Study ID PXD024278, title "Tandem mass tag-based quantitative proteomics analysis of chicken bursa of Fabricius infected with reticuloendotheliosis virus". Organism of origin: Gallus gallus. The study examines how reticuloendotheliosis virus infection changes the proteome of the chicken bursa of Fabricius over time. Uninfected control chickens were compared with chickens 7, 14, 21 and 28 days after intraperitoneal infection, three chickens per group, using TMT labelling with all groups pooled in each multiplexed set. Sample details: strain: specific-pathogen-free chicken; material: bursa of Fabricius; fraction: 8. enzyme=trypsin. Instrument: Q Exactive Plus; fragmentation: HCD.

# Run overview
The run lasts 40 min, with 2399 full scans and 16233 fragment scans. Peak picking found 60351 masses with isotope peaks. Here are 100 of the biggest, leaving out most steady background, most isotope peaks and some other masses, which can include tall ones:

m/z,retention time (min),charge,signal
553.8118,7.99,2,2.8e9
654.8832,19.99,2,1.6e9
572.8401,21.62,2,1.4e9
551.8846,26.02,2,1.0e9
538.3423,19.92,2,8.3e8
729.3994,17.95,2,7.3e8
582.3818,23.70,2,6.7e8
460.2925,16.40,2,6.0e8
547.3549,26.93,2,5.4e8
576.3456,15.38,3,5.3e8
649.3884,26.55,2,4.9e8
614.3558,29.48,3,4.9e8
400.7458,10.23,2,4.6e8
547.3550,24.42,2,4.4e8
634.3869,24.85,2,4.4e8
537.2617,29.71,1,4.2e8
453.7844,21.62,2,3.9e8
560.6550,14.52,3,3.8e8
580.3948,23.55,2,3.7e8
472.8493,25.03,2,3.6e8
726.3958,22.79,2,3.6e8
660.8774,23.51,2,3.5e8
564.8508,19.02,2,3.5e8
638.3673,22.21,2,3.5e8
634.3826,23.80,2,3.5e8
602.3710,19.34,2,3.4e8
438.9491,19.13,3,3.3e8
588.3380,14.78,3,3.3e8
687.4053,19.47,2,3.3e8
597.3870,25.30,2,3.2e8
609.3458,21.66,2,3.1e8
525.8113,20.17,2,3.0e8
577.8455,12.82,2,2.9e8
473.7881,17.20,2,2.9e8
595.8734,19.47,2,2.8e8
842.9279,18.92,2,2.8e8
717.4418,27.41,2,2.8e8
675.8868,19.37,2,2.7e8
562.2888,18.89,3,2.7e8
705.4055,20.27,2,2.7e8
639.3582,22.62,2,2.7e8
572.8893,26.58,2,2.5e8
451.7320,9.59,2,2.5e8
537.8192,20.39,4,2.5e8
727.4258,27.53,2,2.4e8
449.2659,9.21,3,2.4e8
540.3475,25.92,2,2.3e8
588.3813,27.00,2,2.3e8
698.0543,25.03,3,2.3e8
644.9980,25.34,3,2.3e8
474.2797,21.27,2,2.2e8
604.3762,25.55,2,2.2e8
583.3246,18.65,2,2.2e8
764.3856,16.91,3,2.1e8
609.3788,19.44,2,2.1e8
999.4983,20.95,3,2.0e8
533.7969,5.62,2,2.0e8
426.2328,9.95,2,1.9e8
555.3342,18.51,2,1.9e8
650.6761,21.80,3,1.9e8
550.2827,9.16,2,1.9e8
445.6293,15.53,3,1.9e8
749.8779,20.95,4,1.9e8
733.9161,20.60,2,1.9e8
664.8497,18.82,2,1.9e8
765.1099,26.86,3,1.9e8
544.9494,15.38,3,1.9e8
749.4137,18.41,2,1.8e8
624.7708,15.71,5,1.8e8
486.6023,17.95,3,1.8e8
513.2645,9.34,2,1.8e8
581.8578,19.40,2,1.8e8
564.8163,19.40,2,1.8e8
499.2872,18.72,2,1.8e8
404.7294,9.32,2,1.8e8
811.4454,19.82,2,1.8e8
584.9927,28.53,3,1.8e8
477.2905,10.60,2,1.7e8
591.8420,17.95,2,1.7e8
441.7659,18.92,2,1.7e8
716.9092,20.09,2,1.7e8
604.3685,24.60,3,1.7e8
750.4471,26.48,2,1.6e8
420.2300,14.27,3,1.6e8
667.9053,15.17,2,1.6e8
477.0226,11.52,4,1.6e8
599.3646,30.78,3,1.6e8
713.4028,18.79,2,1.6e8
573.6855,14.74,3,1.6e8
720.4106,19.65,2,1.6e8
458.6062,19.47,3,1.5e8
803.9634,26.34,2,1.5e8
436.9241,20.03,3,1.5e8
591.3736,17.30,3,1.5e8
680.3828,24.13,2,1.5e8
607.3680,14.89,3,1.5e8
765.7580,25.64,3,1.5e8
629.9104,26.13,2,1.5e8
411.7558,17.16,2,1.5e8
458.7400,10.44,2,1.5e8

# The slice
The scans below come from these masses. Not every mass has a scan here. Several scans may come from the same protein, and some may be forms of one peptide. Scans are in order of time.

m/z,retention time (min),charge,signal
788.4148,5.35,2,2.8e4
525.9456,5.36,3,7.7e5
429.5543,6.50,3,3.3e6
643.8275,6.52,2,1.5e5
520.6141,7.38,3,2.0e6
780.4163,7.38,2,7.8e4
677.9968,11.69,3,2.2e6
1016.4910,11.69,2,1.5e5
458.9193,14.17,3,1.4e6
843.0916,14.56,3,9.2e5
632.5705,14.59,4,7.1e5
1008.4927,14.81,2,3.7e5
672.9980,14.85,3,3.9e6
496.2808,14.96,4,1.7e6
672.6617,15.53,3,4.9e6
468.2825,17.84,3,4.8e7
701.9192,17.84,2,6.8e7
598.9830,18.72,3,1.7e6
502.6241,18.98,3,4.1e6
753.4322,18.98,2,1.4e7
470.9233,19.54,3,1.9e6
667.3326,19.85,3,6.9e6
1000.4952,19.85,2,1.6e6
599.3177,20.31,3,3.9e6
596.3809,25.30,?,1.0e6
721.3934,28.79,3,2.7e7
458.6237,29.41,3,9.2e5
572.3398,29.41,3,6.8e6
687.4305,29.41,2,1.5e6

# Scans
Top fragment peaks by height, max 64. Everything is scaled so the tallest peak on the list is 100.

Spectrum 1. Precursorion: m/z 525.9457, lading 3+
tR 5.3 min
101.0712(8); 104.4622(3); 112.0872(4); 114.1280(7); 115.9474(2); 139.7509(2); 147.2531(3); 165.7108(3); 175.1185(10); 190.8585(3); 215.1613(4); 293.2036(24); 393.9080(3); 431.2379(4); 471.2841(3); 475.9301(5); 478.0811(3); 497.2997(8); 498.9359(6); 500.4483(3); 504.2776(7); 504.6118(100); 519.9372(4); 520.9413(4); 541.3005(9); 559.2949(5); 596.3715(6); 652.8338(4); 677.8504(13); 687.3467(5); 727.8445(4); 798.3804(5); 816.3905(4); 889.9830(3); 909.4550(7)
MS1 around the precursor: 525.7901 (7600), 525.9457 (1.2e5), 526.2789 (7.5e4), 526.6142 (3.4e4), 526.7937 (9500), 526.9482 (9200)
Peptide matches:
1. [TMT6plex]-RQVM[Oxidation]EQQQQR - firm
Marked peaks:
* 101.0712 = Imm-Q
* 112.0872 = Imm-R-NH3
* 175.1185 = y1
* 431.2379 = y3
* 497.2997 = b2-NH3
* 504.6118 = parent-CH4SO^3
* 519.9372 = parent-H2O^3
* 559.2949 = y4
* 596.3715 = b3-NH3
* 687.3467 = y5
* 798.3804 = y6-H2O
* 816.3905 = y6

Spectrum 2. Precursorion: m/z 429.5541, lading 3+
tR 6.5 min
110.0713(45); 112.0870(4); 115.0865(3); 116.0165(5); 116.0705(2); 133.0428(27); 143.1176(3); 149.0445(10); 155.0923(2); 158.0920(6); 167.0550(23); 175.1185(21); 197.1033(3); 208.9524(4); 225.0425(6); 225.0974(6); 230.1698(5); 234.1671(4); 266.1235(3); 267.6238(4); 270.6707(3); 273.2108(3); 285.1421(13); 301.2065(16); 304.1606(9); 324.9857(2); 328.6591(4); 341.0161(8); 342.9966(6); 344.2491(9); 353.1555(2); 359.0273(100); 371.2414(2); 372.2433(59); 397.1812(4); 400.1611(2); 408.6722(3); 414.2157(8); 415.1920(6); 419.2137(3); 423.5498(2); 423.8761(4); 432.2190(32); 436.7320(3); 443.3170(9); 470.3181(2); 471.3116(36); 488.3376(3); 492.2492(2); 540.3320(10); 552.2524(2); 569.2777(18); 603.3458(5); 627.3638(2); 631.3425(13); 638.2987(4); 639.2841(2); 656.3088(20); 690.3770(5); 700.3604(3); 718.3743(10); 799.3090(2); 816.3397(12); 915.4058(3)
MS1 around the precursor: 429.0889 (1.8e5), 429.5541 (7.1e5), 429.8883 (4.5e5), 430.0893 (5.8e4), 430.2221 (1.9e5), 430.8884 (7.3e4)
Peptide matches:
1. [TMT6plex]-AAVC[Carbamidomethyl]SHQER - firm
Marked peaks:
* 110.0713 = Imm-H
* 112.0870 = Imm-R-NH3
* 133.0428 = Imm-C(cam)
* 158.0920 = y1-NH3
* 175.1185 = y1
* 197.1033 = int. SH-CO
* 225.0974 = int. SH
* 230.1698 = intact tag
* 266.1235 = int. HQ
* 273.2108 = a1
* 285.1421 = y4^2
* 301.2065 = b1
* 304.1606 = y2
* 328.6591 = y5^2
* 344.2491 = a2
* 353.1555 = int. SHQ
* 372.2433 = b2
* 400.1611 = y6-NH3^2
* 408.6722 = y6^2
* 415.1920 = y3-NH3
* 419.2137 = b6-H2O^2
* 423.5498 = parent-H2O^3
* 423.8761 = parent-NH3^3
* 432.2190 = y3
* 443.3170 = a3
* 471.3116 = b3
* 492.2492 = b7^2
* 552.2524 = y4-NH3
* 569.2777 = y4
* 603.3458 = a4
* 631.3425 = b4
* 638.2987 = y5-H2O
* 639.2841 = y5-NH3
* 656.3088 = y5
* 690.3770 = a5
* 700.3604 = b5-H2O
* 718.3743 = b5
* 799.3090 = y6-NH3
* 816.3397 = y6
* 915.4058 = y7

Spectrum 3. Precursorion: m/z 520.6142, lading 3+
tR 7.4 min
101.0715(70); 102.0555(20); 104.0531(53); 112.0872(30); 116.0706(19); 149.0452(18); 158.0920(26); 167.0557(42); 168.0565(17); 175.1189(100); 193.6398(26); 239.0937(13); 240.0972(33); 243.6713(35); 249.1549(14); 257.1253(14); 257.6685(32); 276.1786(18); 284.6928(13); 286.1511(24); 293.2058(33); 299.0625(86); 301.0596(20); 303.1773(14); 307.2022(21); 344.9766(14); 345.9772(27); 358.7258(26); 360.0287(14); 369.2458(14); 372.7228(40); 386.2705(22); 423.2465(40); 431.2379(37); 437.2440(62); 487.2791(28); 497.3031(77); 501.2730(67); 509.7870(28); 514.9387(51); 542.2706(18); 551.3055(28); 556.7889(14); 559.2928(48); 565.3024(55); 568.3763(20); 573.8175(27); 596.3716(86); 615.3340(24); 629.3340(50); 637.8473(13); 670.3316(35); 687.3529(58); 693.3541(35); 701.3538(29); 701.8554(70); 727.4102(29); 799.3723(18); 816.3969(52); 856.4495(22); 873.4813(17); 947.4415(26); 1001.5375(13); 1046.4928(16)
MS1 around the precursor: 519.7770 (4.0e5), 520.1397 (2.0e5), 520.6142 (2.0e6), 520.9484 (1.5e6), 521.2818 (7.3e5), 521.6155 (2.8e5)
Compared with scan 1, the neutral mass is about 15.99 Da lighter. Shared peaks include that scan's y1, y3, y4, y5 and y6.
Peptide matches:
1. [TMT6plex]-RQVMEQQQQR - firm
Marked peaks:
* 101.0715 = Imm-Q
* 102.0555 = Imm-E
* 104.0531 = Imm-M
* 112.0872 = Imm-R-NH3
* 158.0920 = y1-NH3
* 175.1189 = y1
* 193.6398 = b1^2
* 249.1549 = b2-NH3^2
* 257.1253 = int. QQ
* 257.6685 = b2^2
* 286.1511 = y2-NH3
* 303.1773 = y2
* 307.2022 = b3^2
* 372.7228 = b4^2
* 386.2705 = b1
* 431.2379 = y3
* 437.2440 = b5^2
* 497.3031 = b2-NH3
* 501.2730 = b6^2
* 514.9387 = parent-NH3^3
* 542.2706 = y4-NH3
* 556.7889 = b7-NH3^2
* 559.2928 = y4
* 565.3024 = b7^2
* 596.3716 = b3-NH3
* 629.3340 = b8^2
* 670.3316 = y5-NH3
* 687.3529 = y5
* 693.3541 = b9^2
* 727.4102 = b4-NH3
* 799.3723 = y6-NH3
* 816.3969 = y6
* 856.4495 = b5-NH3
* 873.4813 = b5
* 947.4415 = y7
* 1001.5375 = b6

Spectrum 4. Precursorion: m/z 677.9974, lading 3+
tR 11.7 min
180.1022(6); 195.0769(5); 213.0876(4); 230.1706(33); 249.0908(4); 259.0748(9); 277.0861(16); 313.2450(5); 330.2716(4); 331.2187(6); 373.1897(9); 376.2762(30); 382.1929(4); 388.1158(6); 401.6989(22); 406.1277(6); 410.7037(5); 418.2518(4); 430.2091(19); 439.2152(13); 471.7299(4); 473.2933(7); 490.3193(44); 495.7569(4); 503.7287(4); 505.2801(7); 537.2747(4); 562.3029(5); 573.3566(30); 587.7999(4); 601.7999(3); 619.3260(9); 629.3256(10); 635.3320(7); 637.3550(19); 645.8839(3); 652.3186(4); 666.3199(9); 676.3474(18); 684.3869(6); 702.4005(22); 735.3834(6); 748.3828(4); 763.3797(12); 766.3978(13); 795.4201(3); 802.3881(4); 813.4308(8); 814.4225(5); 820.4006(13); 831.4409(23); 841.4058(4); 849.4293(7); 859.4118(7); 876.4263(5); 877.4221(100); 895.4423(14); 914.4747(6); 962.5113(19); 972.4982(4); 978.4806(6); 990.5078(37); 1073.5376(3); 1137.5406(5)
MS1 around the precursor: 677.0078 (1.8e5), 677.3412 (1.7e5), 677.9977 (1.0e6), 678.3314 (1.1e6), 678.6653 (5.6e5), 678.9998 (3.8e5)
Peptide matches:
1. [TMT6plex]-TSSGGGSGGLM[Oxidation]EEM[Oxidation]NK[TMT6plex] - firm
Marked peaks:
* 230.1706 = intact tag
* 249.0908 = int. M[Oxidation]E-CO
* 259.0748 = int. M[Oxidation]E-H2O
* 277.0861 = int. M[Oxidation]E
* 331.2187 = b1
* 376.2762 = y1
* 388.1158 = int. M[Oxidation]EE-H2O
* 406.1277 = int. M[Oxidation]EE
* 418.2518 = b2
* 439.2152 = y5-H2O^2
* 473.2933 = y2-NH3
* 490.3193 = y2
* 505.2801 = b3
* 562.3029 = b4
* 573.3566 = y3-CH4SO
* 619.3260 = b5
* 637.3550 = y3
* 676.3474 = b6
* 702.4005 = y4-CH4SO
* 735.3834 = a7
* 748.3828 = y4-H2O
* 763.3797 = b7
* 766.3978 = y4
* 802.3881 = b8-H2O
* 820.4006 = b8
* 831.4409 = y5-CH4SO
* 849.4293 = a9
* 859.4118 = b9-H2O
* 877.4221 = b9
* 895.4423 = y5
* 962.5113 = a10
* 972.4982 = b10-H2O
* 978.4806 = y6-CH4SO
* 990.5078 = b10
* 1073.5376 = b11-CH4SO
* 1137.5406 = b11

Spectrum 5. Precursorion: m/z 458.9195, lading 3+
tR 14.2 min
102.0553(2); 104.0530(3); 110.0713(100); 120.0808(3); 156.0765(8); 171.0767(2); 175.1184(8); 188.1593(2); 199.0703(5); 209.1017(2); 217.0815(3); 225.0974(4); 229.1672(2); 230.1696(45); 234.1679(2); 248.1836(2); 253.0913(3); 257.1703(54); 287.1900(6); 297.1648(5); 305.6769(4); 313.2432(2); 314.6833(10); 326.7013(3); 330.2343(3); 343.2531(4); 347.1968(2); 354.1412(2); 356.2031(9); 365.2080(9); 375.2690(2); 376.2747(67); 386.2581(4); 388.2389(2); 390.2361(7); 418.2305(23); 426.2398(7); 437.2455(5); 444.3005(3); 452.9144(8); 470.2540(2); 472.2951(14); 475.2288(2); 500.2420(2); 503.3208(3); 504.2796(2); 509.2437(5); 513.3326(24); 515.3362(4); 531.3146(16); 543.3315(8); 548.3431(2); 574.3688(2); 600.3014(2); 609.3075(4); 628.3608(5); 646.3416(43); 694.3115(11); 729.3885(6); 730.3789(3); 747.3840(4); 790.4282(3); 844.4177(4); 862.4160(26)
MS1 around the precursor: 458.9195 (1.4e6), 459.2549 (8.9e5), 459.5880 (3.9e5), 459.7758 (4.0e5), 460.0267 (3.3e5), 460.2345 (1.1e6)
Peptide matches:
1. [TMT6plex]-GMLDTN[Deamidated]HK[TMT6plex] - firm
Marked peaks:
* 104.0530 = Imm-M
* 110.0713 = Imm-H
* 199.0703 = int. DT-H2O
* 217.0815 = int. DT
* 225.0974 = int. N[Deamidated]H-CO
* 230.1696 = intact tag
* 253.0913 = int. N[Deamidated]H
* 257.1703 = y2^2
* 287.1900 = b1
* 314.6833 = y3^2
* 354.1412 = int. TN[Deamidated]H
* 356.2031 = y4-H2O^2
* 365.2080 = y4^2
* 376.2747 = y1
* 390.2361 = a2
* 418.2305 = b2
* 452.9144 = parent-H2O^3
* 470.2540 = y6-H2O^2
* 500.2420 = b7^2
* 503.3208 = a3
* 513.3326 = y2
* 531.3146 = b3
* 628.3608 = y3
* 646.3416 = b4
* 747.3840 = b5
* 862.4160 = b6

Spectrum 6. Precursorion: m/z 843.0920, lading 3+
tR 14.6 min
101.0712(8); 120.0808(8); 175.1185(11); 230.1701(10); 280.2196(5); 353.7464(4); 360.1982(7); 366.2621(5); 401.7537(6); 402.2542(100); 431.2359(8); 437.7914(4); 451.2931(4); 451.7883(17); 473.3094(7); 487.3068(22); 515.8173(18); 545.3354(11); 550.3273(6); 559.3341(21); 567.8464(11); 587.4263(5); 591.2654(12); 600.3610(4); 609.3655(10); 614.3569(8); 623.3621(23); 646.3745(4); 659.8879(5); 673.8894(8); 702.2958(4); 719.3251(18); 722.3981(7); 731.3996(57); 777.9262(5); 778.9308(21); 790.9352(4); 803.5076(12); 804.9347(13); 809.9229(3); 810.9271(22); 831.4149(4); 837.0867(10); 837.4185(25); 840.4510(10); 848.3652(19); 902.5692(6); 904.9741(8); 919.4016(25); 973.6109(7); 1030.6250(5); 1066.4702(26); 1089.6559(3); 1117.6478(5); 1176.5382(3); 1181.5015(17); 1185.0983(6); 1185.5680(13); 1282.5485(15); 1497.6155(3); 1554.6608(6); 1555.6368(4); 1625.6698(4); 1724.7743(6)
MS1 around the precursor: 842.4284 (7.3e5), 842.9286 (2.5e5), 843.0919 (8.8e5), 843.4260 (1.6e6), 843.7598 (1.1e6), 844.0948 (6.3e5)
Peptide matches:
1. [TMT6plex]-K[TMT6plex]TDVAGSQTDFAEQC[Carbamidomethyl]AGQR - firm
Marked peaks:
* 101.0712 = Imm-Q
* 120.0808 = Imm-F
* 175.1185 = y1
* 230.1701 = intact tag
* 360.1982 = y3
* 402.2542 = b3^2
* 431.2359 = y4
* 451.7883 = b4^2
* 487.3068 = b5^2
* 515.8173 = b6^2
* 550.3273 = b7-H2O^2
* 559.3341 = b7^2
* 587.4263 = b1
* 591.2654 = y5
* 614.3569 = b8-H2O^2
* 623.3621 = b8^2
* 673.8894 = b9^2
* 702.2958 = y6-NH3
* 719.3251 = y6
* 722.3981 = b10-H2O^2
* 731.3996 = b10^2
* 803.5076 = b3
* 804.9347 = b11^2
* 837.0867 = parent-H2O^3
* 837.4185 = parent-NH3^3
* 840.4510 = b12^2
* 848.3652 = y7
* 902.5692 = b4
* 904.9741 = b13^2
* 919.4016 = y8
* 973.6109 = b5
* 1030.6250 = b6
* 1066.4702 = y9
* 1181.5015 = y10
* 1282.5485 = y11
* 1554.6608 = y14
* 1724.7743 = y16

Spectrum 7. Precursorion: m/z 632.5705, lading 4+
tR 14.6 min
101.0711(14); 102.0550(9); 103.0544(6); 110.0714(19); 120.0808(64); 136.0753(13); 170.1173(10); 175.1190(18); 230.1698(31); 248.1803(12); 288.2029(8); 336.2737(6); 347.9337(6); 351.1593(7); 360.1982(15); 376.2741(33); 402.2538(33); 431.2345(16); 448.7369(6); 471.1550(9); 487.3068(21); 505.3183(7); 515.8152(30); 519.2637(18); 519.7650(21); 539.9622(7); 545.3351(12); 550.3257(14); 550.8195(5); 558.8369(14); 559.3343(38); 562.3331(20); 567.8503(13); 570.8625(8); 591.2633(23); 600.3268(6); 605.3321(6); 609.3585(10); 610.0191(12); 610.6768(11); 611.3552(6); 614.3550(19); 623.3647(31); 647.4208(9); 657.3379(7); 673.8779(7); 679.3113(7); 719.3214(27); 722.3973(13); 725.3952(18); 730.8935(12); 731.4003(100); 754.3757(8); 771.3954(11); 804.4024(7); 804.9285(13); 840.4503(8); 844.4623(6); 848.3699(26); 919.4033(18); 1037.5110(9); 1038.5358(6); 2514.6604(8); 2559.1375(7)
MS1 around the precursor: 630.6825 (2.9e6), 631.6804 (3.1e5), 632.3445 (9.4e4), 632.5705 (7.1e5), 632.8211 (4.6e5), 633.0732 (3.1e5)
Same neutral mass as scan 6, at another charge and at about the same time. Recurring here: that scan's b12^2, y1, y3, y4, y5, y6, y7 and y8.
Peptide matches:
1. [TMT6plex]-K[TMT6plex]TDVAGSQTDFAEQC[Carbamidomethyl]AGQR - firm
Marked peaks:
* 101.0711 = Imm-Q
* 102.0550 = Imm-E
* 120.0808 = Imm-F
* 175.1190 = y1
* 230.1698 = intact tag
* 360.1982 = y3
* 402.2538 = b3^2
* 431.2345 = y4
* 487.3068 = b5^2
* 515.8152 = b6^2
* 550.3257 = b7-H2O^2
* 550.8195 = b7-NH3^2
* 559.3343 = b7^2
* 591.2633 = y5
* 614.3550 = b8-H2O^2
* 623.3647 = b8^2
* 673.8779 = b9^2
* 719.3214 = y6
* 722.3973 = b10-H2O^2
* 731.4003 = b10^2
* 804.9285 = b11^2
* 840.4503 = b12^2
* 848.3699 = y7
* 919.4033 = y8

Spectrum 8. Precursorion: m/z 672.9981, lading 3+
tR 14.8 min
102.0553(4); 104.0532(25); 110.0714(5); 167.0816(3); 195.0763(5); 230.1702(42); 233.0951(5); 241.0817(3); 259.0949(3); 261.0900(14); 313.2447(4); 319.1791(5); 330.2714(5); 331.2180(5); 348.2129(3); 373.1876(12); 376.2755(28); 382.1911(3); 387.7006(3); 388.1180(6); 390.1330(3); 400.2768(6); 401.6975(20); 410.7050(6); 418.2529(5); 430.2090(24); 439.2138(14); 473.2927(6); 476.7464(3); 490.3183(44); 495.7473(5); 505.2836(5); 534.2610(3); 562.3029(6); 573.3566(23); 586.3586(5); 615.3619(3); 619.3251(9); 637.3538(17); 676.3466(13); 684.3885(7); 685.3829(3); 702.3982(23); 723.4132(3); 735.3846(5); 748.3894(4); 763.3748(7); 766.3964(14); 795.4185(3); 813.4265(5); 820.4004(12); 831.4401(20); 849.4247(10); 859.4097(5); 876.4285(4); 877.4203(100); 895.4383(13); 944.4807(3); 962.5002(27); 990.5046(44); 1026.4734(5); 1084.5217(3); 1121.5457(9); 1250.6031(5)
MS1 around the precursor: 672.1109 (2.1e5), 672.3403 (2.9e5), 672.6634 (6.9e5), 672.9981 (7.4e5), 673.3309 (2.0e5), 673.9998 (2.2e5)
Peptide matches:
1. [TMT6plex]-TSSGGGSGGLMEEM[Oxidation]NK[TMT6plex] selected as M+1 - firm
Marked peaks:
* 102.0553 = Imm-E
* 104.0532 = Imm-M
* 230.1702 = intact tag
* 233.0951 = int. ME-CO
* 241.0817 = int. EE-H2O
* 259.0949 = int. EE
* 261.0900 = int. ME
* 319.1791 = y3^2
* 331.2180 = b1
* 376.2755 = y1
* 390.1330 = int. MEE
* 418.2529 = b2
* 439.2138 = y5-H2O^2
* 473.2927 = y2-NH3
* 490.3183 = y2
* 505.2836 = b3
* 562.3029 = b4
* 573.3566 = y3-CH4SO
* 619.3251 = b5
* 637.3538 = y3
* 676.3466 = b6
* 702.3982 = y4-CH4SO
* 735.3846 = a7
* 748.3894 = y4-H2O
* 763.3748 = b7
* 766.3964 = y4
* 820.4004 = b8
* 831.4401 = y5-CH4SO
* 849.4247 = a9
* 859.4097 = b9-H2O
* 877.4203 = b9
* 895.4383 = y5
* 990.5046 = b10
* 1026.4734 = y6
* 1121.5457 = b11

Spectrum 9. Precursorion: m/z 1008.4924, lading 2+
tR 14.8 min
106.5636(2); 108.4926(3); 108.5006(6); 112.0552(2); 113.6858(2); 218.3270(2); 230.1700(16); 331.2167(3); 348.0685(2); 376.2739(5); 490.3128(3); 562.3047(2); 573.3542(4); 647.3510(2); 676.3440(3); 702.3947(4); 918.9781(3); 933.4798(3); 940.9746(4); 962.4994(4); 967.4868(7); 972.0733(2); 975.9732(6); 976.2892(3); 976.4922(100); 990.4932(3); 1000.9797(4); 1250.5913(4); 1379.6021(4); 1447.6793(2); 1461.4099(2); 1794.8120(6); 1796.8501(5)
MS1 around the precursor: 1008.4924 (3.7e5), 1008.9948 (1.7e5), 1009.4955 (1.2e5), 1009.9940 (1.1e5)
Compared with scan 4, this peptide measures about 16.00 Da lighter. Recurring here: that scan's b1, b4, b6, b10, y1 and y2.
Peptide matches:
1. [TMT6plex]-TSSGGGSGGLMEEM[Oxidation]NK[TMT6plex] - fair
2. [TMT6plex]-TSSGGGSGGLM[Oxidation]EEMNK[TMT6plex] - speculative
These differ only in where the modification sits.
Marked peaks for the leading candidate:
* 230.1700 = intact tag
* 331.2167 = b1
* 376.2739 = y1
* 490.3128 = y2
* 562.3047 = b4
* 573.3542 = y3-CH4SO
* 676.3440 = b6
* 702.3947 = y4-CH4SO
* 976.4922 = parent-CH4SO^2
* 990.4932 = b10
* 1250.5913 = b12

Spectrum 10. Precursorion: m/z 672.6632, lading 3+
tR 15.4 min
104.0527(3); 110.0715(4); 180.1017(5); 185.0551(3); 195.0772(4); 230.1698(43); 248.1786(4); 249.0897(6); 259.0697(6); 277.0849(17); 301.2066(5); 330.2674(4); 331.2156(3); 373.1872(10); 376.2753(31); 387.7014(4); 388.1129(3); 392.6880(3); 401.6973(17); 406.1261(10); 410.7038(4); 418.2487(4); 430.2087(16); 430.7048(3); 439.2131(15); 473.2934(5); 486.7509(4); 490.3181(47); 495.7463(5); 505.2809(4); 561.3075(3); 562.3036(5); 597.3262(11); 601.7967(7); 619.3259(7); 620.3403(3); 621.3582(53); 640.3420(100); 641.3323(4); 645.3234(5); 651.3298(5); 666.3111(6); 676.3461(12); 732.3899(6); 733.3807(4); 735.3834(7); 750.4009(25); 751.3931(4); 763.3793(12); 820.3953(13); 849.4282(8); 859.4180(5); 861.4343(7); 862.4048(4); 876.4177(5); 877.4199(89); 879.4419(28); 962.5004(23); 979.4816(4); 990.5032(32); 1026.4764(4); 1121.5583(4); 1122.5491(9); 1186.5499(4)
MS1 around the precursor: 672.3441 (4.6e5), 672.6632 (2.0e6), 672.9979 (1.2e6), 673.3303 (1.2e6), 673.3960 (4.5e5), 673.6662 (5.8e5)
Relative to scan 4, the neutral mass is about 16.00 Da lighter. Shared peaks include that scan's b5, b6, b7, b8, b9, b10, y1 and y2. Shifted by that mass: scan 4's y3 to 621.3582, y4 to 750.4009, y5 to 879.4419.
Peptide matches:
1. [TMT6plex]-TSSGGGSGGLM[Oxidation]EEMNK[TMT6plex] - firm
Marked peaks:
* 104.0527 = Imm-M
* 230.1698 = intact tag
* 249.0897 = int. M[Oxidation]E-CO
* 277.0849 = int. M[Oxidation]E
* 331.2156 = b1
* 376.2753 = y1
* 406.1261 = int. M[Oxidation]EE
* 418.2487 = b2
* 473.2934 = y2-NH3
* 490.3181 = y2
* 505.2809 = b3
* 562.3036 = b4
* 619.3259 = b5
* 621.3582 = y3
* 651.3298 = parent-CH4SO^3
* 676.3461 = b6
* 732.3899 = y4-H2O
* 733.3807 = y4-NH3
* 735.3834 = a7
* 750.4009 = y4
* 763.3793 = b7
* 820.3953 = b8
* 849.4282 = a9
* 861.4343 = y5-H2O
* 877.4199 = b9
* 879.4419 = y5
* 990.5032 = b10
* 1026.4764 = y6
* 1121.5583 = y7-H2O

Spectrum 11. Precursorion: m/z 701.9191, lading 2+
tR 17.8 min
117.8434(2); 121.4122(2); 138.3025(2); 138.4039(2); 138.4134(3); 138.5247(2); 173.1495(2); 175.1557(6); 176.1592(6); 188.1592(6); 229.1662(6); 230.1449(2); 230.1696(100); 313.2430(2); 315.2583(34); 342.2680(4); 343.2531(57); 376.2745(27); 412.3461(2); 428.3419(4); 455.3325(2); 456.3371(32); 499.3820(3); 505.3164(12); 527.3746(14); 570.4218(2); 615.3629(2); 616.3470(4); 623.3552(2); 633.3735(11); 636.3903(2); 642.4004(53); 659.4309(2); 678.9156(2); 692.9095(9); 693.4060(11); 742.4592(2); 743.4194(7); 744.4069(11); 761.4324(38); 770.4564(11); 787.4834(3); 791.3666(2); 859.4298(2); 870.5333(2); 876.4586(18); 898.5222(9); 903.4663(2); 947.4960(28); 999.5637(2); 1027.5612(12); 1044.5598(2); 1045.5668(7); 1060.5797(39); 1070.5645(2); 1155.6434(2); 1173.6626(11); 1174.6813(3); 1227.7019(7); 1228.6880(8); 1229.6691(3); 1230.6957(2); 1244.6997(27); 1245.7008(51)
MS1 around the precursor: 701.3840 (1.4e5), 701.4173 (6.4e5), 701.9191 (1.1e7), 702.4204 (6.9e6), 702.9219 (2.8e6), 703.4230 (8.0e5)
Peptide matches:
1. [TMT6plex]-ILADQQEK[TMT6plex] - firm
Marked peaks:
* 230.1696 = intact tag
* 315.2583 = a1
* 343.2531 = b1
* 376.2745 = y1
* 428.3419 = a2
* 456.3371 = b2
* 499.3820 = a3
* 505.3164 = y2
* 527.3746 = b3
* 615.3629 = y3-H2O
* 616.3470 = y3-NH3
* 633.3735 = y3
* 642.4004 = b4
* 692.9095 = parent-H2O^2
* 693.4060 = parent-NH3^2
* 742.4592 = a5
* 743.4194 = y4-H2O
* 744.4069 = y4-NH3
* 761.4324 = y4
* 770.4564 = b5
* 859.4298 = y5-NH3
* 876.4586 = y5
* 898.5222 = b6
* 947.4960 = y6
* 999.5637 = a7
* 1027.5612 = b7
* 1060.5797 = y7

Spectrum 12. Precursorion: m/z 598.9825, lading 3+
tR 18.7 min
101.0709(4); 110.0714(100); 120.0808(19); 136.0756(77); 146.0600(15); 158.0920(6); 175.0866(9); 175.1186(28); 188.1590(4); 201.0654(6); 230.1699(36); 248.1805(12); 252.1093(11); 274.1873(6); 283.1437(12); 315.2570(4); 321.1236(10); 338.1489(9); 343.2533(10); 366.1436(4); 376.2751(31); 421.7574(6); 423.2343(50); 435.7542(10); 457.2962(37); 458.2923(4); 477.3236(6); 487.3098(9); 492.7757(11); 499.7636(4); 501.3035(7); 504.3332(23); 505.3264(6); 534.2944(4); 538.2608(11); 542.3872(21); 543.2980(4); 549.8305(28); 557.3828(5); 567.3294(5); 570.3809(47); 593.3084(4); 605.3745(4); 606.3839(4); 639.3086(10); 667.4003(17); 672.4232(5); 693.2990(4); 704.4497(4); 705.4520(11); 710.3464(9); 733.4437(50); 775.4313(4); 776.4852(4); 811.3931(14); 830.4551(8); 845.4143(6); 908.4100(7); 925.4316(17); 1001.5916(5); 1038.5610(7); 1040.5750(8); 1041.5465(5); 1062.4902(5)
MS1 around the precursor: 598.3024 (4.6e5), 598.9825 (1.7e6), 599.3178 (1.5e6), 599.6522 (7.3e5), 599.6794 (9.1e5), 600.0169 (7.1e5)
Peptide matches:
1. [TMT6plex]-INIYHNTATN[Deamidated]TFR - firm
Marked peaks:
* 110.0714 = Imm-H
* 120.0808 = Imm-F
* 136.0756 = Imm-Y
* 158.0920 = y1-NH3
* 175.1186 = y1
* 230.1699 = intact tag
* 252.1093 = int. HN
* 315.2570 = a1
* 343.2533 = b1
* 423.2343 = y3
* 435.7542 = b5^2
* 457.2962 = b2
* 492.7757 = b6^2
* 534.2944 = b7-H2O^2
* 538.2608 = y4
* 542.3872 = a3
* 543.2980 = b7^2
* 570.3809 = b3
* 593.3084 = parent-NH3^3
* 639.3086 = y5
* 705.4520 = a4
* 710.3464 = y6
* 733.4437 = b4
* 811.3931 = y7
* 908.4100 = y8-NH3
* 925.4316 = y8
* 1062.4902 = y9

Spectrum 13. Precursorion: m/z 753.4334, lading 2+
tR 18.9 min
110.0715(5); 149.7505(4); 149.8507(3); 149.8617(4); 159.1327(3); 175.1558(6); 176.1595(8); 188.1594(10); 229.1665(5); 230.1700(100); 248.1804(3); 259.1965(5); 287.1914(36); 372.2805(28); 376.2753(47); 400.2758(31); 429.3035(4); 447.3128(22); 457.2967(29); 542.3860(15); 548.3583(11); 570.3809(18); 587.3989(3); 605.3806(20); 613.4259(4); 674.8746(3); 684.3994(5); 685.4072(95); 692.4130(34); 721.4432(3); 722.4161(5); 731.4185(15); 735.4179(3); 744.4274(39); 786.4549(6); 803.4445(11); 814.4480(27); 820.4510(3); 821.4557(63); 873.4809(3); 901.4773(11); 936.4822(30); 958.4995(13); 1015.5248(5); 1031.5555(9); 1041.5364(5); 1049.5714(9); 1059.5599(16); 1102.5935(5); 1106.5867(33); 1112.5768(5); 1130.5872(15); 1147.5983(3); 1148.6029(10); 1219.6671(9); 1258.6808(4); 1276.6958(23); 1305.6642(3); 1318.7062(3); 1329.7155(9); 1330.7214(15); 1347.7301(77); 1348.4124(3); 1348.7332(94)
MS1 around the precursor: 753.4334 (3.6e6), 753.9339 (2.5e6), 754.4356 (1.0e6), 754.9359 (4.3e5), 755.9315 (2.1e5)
Peptide matches:
1. [TMT6plex]-GLGLDESGTAK[TMT6plex] - firm
Marked peaks:
* 230.1700 = intact tag
* 259.1965 = a1
* 287.1914 = b1
* 372.2805 = a2
* 376.2753 = y1
* 400.2758 = b2
* 429.3035 = a3
* 447.3128 = y2
* 457.2967 = b3
* 542.3860 = a4
* 548.3583 = y3
* 570.3809 = b4
* 605.3806 = y4
* 685.4072 = b5
* 692.4130 = y5
* 744.4274 = parent-H2O^2
* 786.4549 = a6
* 803.4445 = y6-H2O
* 814.4480 = b6
* 821.4557 = y6
* 873.4809 = a7
* 901.4773 = b7
* 936.4822 = y7
* 958.4995 = b8
* 1031.5555 = y8-H2O
* 1041.5364 = b9-H2O
* 1049.5714 = y8
* 1059.5599 = b9
* 1102.5935 = a10
* 1106.5867 = y9
* 1112.5768 = b10-H2O
* 1130.5872 = b10
* 1219.6671 = y10

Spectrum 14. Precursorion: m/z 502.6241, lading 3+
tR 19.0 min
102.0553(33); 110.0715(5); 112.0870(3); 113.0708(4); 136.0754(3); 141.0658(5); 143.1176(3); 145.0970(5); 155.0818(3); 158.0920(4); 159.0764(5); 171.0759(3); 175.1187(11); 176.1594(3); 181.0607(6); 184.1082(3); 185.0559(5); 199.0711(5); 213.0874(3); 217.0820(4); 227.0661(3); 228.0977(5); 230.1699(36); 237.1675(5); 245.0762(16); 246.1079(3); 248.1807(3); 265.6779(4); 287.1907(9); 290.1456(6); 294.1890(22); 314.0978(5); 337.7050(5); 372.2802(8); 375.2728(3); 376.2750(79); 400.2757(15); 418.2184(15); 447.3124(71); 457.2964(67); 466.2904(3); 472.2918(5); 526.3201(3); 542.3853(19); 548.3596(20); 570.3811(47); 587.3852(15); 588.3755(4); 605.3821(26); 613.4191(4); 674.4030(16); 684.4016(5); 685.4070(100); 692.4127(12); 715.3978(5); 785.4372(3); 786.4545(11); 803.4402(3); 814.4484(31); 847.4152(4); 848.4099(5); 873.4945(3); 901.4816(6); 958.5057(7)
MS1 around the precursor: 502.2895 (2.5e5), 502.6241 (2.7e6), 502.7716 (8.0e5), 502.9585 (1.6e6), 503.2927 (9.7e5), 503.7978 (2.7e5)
The same neutral mass as scan 13, in a different charge state and at about the same time. Shared peaks include scan 13's b6, b7, b8, y1, y2, y3, y4 and y5.
Peptide matches:
1. [TMT6plex]-GLGLDESGTAK[TMT6plex] - firm
Marked peaks:
* 102.0553 = Imm-E
* 141.0658 = int. GT-H2O
* 159.0764 = int. GT
* 199.0711 = int. ES-H2O
* 217.0820 = int. ES
* 227.0661 = int. DE-H2O
* 228.0977 = int. SGT-H2O
* 230.1699 = intact tag
* 245.0762 = int. DE
* 246.1079 = int. SGT
* 265.6779 = y3-H2O^2
* 287.1907 = b1
* 294.1890 = y4-H2O^2
* 337.7050 = y5-H2O^2
* 372.2802 = a2
* 376.2750 = y1
* 400.2757 = b2
* 447.3124 = y2
* 457.2964 = b3
* 542.3853 = a4
* 548.3596 = y3
* 570.3811 = b4
* 605.3821 = y4
* 674.4030 = y5-H2O
* 685.4070 = b5
* 692.4127 = y5
* 786.4545 = a6
* 803.4402 = y6-H2O
* 814.4484 = b6
* 901.4816 = b7
* 958.5057 = b8

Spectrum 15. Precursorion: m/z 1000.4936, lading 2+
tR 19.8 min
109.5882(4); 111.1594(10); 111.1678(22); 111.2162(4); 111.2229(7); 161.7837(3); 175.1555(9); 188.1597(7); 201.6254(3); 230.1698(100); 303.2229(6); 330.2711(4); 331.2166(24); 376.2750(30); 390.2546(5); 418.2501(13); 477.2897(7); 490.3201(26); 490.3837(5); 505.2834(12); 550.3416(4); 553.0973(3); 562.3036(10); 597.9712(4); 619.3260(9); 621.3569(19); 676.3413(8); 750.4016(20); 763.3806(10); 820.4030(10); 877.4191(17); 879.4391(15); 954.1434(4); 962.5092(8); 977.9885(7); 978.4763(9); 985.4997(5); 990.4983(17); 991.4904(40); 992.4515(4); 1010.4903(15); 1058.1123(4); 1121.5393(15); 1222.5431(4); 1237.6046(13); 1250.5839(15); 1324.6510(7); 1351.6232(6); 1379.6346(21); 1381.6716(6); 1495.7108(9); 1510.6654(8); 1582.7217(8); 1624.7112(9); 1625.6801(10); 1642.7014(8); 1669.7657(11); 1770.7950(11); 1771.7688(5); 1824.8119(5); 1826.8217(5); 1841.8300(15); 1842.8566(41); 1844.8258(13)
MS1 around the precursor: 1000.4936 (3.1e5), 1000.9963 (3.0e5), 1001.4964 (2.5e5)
Relative to scan 10, the neutral mass is about 16.00 Da lighter. Shared peaks include that scan's b8, b9, b10, y1, y2, y3, y4 and y5. Shifted by that mass: that scan's y6 to 1010.4903.
Peptide matches:
1. [TMT6plex]-TSSGGGSGGLMEEMNK[TMT6plex] - firm
Marked peaks:
* 230.1698 = intact tag
* 303.2229 = a1
* 331.2166 = b1
* 376.2750 = y1
* 390.2546 = a2
* 418.2501 = b2
* 477.2897 = a3
* 490.3201 = y2
* 505.2834 = b3
* 562.3036 = b4
* 619.3260 = b5
* 621.3569 = y3
* 676.3413 = b6
* 750.4016 = y4
* 763.3806 = b7
* 820.4030 = b8
* 877.4191 = b9
* 879.4391 = y5
* 962.5092 = a10
* 990.4983 = b10
* 991.4904 = parent-H2O^2
* 1010.4903 = y6
* 1121.5393 = b11
* 1237.6046 = y9
* 1250.5839 = b12
* 1324.6510 = y10
* 1379.6346 = b13
* 1381.6716 = y11
* 1495.7108 = y13
* 1510.6654 = b14
* 1582.7217 = y14
* 1624.7112 = b15
* 1669.7657 = y15

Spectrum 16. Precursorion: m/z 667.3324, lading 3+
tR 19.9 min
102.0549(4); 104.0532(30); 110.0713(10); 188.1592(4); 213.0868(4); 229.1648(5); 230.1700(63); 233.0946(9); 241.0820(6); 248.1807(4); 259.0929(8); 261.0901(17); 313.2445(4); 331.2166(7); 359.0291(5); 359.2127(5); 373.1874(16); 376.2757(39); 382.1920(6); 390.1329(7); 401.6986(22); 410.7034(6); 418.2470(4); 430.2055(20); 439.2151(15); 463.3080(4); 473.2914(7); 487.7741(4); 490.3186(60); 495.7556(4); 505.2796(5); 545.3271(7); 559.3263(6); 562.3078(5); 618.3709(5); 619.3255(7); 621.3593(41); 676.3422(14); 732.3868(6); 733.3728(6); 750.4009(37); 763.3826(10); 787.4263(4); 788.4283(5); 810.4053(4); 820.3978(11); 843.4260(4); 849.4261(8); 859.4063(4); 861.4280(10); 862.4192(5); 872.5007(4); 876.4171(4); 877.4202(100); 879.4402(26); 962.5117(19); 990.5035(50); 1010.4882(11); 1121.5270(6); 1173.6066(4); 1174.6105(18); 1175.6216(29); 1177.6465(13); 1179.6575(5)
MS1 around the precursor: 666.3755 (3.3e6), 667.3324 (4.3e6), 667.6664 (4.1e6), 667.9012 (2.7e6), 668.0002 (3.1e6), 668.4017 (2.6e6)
The same neutral mass as scan 15, in a different charge state and at about the same time. Shared peaks include that scan's b10, b11, y1, y2, y3, y4, y5 and y6.
Peptide matches:
1. [TMT6plex]-TSSGGGSGGLMEEMNK[TMT6plex] - firm
Marked peaks:
* 102.0549 = Imm-E
* 104.0532 = Imm-M
* 230.1700 = intact tag
* 233.0946 = int. ME-CO
* 241.0820 = int. EE-H2O
* 259.0929 = int. EE
* 261.0901 = int. ME
* 331.2166 = b1
* 376.2757 = y1
* 390.1329 = int. MEE
* 418.2470 = b2
* 473.2914 = y2-NH3
* 490.3186 = y2
* 505.2796 = b3
* 562.3078 = b4
* 619.3255 = b5
* 621.3593 = y3
* 676.3422 = b6
* 732.3868 = y4-H2O
* 733.3728 = y4-NH3
* 750.4009 = y4
* 763.3826 = b7
* 820.3978 = b8
* 849.4261 = a9
* 859.4063 = b9-H2O
* 861.4280 = y5-H2O
* 862.4192 = y5-NH3
* 877.4202 = b9
* 879.4402 = y5
* 962.5117 = a10
* 990.5035 = b10
* 1010.4882 = y6
* 1121.5270 = b11

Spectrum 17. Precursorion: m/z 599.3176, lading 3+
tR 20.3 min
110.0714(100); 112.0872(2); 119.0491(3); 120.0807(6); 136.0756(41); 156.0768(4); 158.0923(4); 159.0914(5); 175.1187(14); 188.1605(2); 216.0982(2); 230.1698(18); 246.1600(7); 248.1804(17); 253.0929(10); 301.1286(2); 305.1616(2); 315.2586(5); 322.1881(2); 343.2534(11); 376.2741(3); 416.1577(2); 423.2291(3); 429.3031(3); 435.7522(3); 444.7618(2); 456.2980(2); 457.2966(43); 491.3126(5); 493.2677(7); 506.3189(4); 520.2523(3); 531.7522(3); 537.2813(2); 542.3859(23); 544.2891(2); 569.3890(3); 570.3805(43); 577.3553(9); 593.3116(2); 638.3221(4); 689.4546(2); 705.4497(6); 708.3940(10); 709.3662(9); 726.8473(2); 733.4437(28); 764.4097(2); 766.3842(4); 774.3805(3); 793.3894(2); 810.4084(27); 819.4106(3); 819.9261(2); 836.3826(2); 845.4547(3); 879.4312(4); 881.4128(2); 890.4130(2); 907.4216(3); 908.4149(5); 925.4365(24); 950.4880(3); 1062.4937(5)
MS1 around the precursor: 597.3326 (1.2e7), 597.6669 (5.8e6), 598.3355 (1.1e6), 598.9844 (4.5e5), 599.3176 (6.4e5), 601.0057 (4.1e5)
Peptide matches:
1. [TMT6plex]-INIYHN[Deamidated]TATNTFR selected as M+1 - good
Marked peaks:
* 110.0714 = Imm-H
* 112.0872 = Imm-R-NH3
* 120.0807 = Imm-F
* 136.0756 = Imm-Y
* 158.0923 = y1-NH3
* 175.1187 = y1
* 216.0982 = int. TN
* 230.1698 = intact tag
* 253.0929 = int. HN[Deamidated]
* 301.1286 = int. YH
* 305.1616 = y2-NH3
* 315.2586 = a1
* 322.1881 = y2
* 343.2534 = b1
* 416.1577 = int. YHN[Deamidated]
* 429.3031 = a2
* 435.7522 = b5^2
* 457.2966 = b2
* 493.2677 = b6^2
* 520.2523 = y4-NH3
* 531.7522 = y9^2
* 537.2813 = y4
* 542.3859 = a3
* 570.3805 = b3
* 593.3116 = parent-NH3^3
* 638.3221 = y5
* 705.4497 = a4
* 709.3662 = y6
* 726.8473 = y12^2
* 733.4437 = b4
* 793.3894 = y7-NH3
* 810.4084 = y7
* 907.4216 = y8-H2O
* 908.4149 = y8-NH3
* 925.4365 = y8
* 1062.4937 = y9

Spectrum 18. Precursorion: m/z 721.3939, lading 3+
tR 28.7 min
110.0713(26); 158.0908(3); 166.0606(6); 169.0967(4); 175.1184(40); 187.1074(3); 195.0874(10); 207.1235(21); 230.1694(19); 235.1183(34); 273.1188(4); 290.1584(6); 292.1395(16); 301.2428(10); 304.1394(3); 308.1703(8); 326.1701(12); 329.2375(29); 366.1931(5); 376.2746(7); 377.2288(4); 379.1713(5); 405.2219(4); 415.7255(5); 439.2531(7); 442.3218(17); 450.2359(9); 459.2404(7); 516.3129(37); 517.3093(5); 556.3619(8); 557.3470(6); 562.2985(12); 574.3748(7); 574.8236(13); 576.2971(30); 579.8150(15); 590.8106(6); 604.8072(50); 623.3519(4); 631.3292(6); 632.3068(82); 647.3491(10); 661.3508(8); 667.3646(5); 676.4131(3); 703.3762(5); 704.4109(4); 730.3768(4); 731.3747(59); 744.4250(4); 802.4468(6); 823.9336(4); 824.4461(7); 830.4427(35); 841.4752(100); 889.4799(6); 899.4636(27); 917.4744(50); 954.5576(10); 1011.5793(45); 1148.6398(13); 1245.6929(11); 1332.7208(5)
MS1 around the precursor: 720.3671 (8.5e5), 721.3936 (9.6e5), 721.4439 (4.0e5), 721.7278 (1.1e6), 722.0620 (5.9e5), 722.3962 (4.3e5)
Peptide matches:
1. [TMT6plex]-GTEDVVSPHGIPLDLLDR - firm
Marked peaks:
* 110.0713 = Imm-H
* 158.0908 = y1-NH3
* 169.0967 = int. VS-H2O
* 175.1184 = y1
* 187.1074 = int. VS
* 195.0874 = int. HG
* 207.1235 = int. PH-CO
* 230.1694 = intact tag
* 235.1183 = int. PH
* 273.1188 = y2-NH3
* 292.1395 = int. PHG
* 308.1703 = int. HGI
* 326.1701 = int. PLD
* 379.1713 = int. SPHG
* 405.2219 = int. PHGI
* 439.2531 = int. IPLD
* 516.3129 = y4
* 574.8236 = y10^2
* 576.2971 = b9^2
* 604.8072 = b10^2
* 623.3519 = y11^2
* 632.3068 = b4
* 661.3508 = b11^2
* 667.3646 = int. PLDLLD
* 703.3762 = a5
* 731.3747 = b5
* 744.4250 = y6
* 802.4468 = a6
* 823.9336 = b14^2
* 824.4461 = y7-NH3
* 830.4427 = b6
* 841.4752 = y7
* 889.4799 = a7
* 899.4636 = b7-H2O
* 917.4744 = b7
* 954.5576 = y8
* 1011.5793 = y9
* 1148.6398 = y10
* 1245.6929 = y11
* 1332.7208 = y12

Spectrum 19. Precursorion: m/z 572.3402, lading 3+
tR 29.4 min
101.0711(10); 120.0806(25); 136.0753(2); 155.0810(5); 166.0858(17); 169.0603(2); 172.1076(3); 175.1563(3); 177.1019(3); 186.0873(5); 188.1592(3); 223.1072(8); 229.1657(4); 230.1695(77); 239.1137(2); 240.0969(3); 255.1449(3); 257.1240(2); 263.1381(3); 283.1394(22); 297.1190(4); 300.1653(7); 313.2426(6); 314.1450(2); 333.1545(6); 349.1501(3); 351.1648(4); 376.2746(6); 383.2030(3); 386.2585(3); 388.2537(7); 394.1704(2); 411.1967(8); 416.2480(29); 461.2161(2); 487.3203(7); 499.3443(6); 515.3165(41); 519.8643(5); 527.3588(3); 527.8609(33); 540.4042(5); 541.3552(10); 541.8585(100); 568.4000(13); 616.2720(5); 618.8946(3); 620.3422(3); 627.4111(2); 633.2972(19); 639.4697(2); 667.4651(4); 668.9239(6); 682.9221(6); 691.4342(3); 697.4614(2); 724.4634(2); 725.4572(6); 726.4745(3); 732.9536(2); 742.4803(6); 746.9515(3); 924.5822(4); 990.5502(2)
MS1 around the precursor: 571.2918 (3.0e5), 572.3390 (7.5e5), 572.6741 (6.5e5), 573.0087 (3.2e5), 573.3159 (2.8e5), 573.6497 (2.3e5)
Peptide matches:
1. [TMT6plex]-WVPIK[TMT6plex]PGQQGF - firm
Marked peaks:
* 101.0711 = Imm-Q
* 120.0806 = Imm-F
* 155.0810 = int. PG
* 166.0858 = y1
* 186.0873 = int. GQ
* 223.1072 = y2
* 230.1695 = intact tag
* 257.1240 = int. QQ
* 283.1394 = int. PGQ
* 314.1450 = int. GQQ
* 333.1545 = y3-H2O
* 351.1648 = y3
* 388.2537 = a1
* 411.1967 = int. PGQQ
* 416.2480 = b1
* 461.2161 = y4-H2O
* 487.3203 = a2
* 515.3165 = b2
* 541.8585 = b5^2
* 568.4000 = int. PIK[TMT6plex]
* 616.2720 = y6-NH3
* 618.8946 = b7^2
* 633.2972 = y6
* 667.4651 = int. VPIK[TMT6plex]
* 682.9221 = b8^2
* 697.4614 = a4
* 725.4572 = b4
* 746.9515 = b9^2
* 990.5502 = y7

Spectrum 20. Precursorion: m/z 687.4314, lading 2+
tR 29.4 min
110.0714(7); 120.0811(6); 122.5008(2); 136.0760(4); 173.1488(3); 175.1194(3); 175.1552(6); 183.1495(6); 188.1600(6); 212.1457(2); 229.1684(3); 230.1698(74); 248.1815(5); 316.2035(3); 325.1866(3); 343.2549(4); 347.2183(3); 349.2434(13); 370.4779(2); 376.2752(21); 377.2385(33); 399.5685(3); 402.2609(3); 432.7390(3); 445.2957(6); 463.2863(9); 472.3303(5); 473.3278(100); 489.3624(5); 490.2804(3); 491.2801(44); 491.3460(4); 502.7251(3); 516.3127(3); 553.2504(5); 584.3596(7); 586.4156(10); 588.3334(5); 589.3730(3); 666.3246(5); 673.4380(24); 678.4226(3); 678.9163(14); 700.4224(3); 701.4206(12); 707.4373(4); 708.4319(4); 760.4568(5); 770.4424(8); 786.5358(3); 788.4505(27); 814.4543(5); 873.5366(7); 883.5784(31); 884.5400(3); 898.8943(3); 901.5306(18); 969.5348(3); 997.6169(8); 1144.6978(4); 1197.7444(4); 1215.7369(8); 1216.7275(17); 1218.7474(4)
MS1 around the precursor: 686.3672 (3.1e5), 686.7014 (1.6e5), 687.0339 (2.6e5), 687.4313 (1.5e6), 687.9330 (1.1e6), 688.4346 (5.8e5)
Peptide matches:
1. [TMT6plex]-FNPLSLPK[TMT6plex] - firm
Marked peaks:
* 120.0811 = Imm-F
* 230.1698 = intact tag
* 325.1866 = int. NPL
* 349.2434 = a1
* 376.2752 = y1
* 377.2385 = b1
* 463.2863 = a2
* 473.3278 = y2
* 491.2801 = b2
* 586.4156 = y3
* 588.3334 = b3
* 673.4380 = y4
* 678.4226 = parent-H2O^2
* 678.9163 = parent-NH3^2
* 701.4206 = b4
* 760.4568 = a5
* 770.4424 = b5-H2O
* 786.5358 = y5
* 788.4505 = b5
* 873.5366 = a6
* 883.5784 = y6
* 901.5306 = b6
* 997.6169 = y7

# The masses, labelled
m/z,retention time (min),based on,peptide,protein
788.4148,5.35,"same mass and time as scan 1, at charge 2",[TMT6plex]-RQVM[Oxidation]EQQQQR,EVL
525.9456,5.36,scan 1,[TMT6plex]-RQVM[Oxidation]EQQQQR,EVL
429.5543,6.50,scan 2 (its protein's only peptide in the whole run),[TMT6plex]-AAVC[Carbamidomethyl]SHQER,FAS (rests on one peptide)
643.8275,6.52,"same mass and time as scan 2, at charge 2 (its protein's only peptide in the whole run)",[TMT6plex]-AAVC[Carbamidomethyl]SHQER,FAS (rests on one peptide)
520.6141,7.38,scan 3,[TMT6plex]-RQVMEQQQQR,EVL
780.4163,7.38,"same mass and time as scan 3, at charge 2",[TMT6plex]-RQVMEQQQQR,EVL
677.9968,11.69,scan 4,[TMT6plex]-TSSGGGSGGLM[Oxidation]EEM[Oxidation]NK[TMT6plex],EVL
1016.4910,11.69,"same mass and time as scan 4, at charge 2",[TMT6plex]-TSSGGGSGGLM[Oxidation]EEM[Oxidation]NK[TMT6plex],EVL
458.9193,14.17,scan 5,[TMT6plex]-GMLDTN[Deamidated]HK[TMT6plex],EIF5
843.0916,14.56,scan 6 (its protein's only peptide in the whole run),[TMT6plex]-K[TMT6plex]TDVAGSQTDFAEQC[Carbamidomethyl]AGQR,CDKN1B (rests on one peptide)
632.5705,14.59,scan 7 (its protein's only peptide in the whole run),[TMT6plex]-K[TMT6plex]TDVAGSQTDFAEQC[Carbamidomethyl]AGQR,CDKN1B (rests on one peptide)
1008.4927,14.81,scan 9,[TMT6plex]-TSSGGGSGGLMEEM[Oxidation]NK[TMT6plex] (site uncertain),EVL
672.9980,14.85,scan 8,[TMT6plex]-TSSGGGSGGLMEEM[Oxidation]NK[TMT6plex] selected as M+1,EVL
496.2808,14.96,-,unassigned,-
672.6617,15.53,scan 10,[TMT6plex]-TSSGGGSGGLM[Oxidation]EEMNK[TMT6plex],EVL
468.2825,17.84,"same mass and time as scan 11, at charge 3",[TMT6plex]-ILADQQEK[TMT6plex],RUVBL1
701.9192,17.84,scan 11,[TMT6plex]-ILADQQEK[TMT6plex],RUVBL1
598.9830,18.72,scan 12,[TMT6plex]-INIYHNTATN[Deamidated]TFR,EVL
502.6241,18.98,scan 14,[TMT6plex]-GLGLDESGTAK[TMT6plex],RUVBL1
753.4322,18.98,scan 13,[TMT6plex]-GLGLDESGTAK[TMT6plex],RUVBL1
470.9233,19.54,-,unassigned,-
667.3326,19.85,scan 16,[TMT6plex]-TSSGGGSGGLMEEMNK[TMT6plex],EVL
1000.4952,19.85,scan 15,[TMT6plex]-TSSGGGSGGLMEEMNK[TMT6plex],EVL
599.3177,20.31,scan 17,[TMT6plex]-INIYHN[Deamidated]TATNTFR selected as M+1,EVL
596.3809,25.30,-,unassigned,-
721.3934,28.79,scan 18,[TMT6plex]-GTEDVVSPHGIPLDLLDR,RUVBL1
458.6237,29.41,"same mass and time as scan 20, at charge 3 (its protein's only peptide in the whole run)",[TMT6plex]-FNPLSLPK[TMT6plex],CYLD (rests on one peptide)
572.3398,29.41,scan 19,[TMT6plex]-WVPIK[TMT6plex]PGQQGF,EVL
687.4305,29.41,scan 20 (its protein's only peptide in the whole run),[TMT6plex]-FNPLSLPK[TMT6plex],CYLD (rests on one peptide)

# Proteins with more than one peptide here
- Scans 1, 3, 4, 8, 9, 10, 12, 15, 16, 17 and 19: 4 peptides of Ena/VASP-like protein (EVL, A0A8V0Z381). These scans cover residues 25-35, 38-50, 141-150 and 259-274 of its 433 residues.
- Scans 11, 13, 14 and 18: 3 peptides of RuvB-like helicase (RUVBL1, A0A8V1AE58). These scans cover residues 23-33, 340-357 and 446-453 of its 478 residues.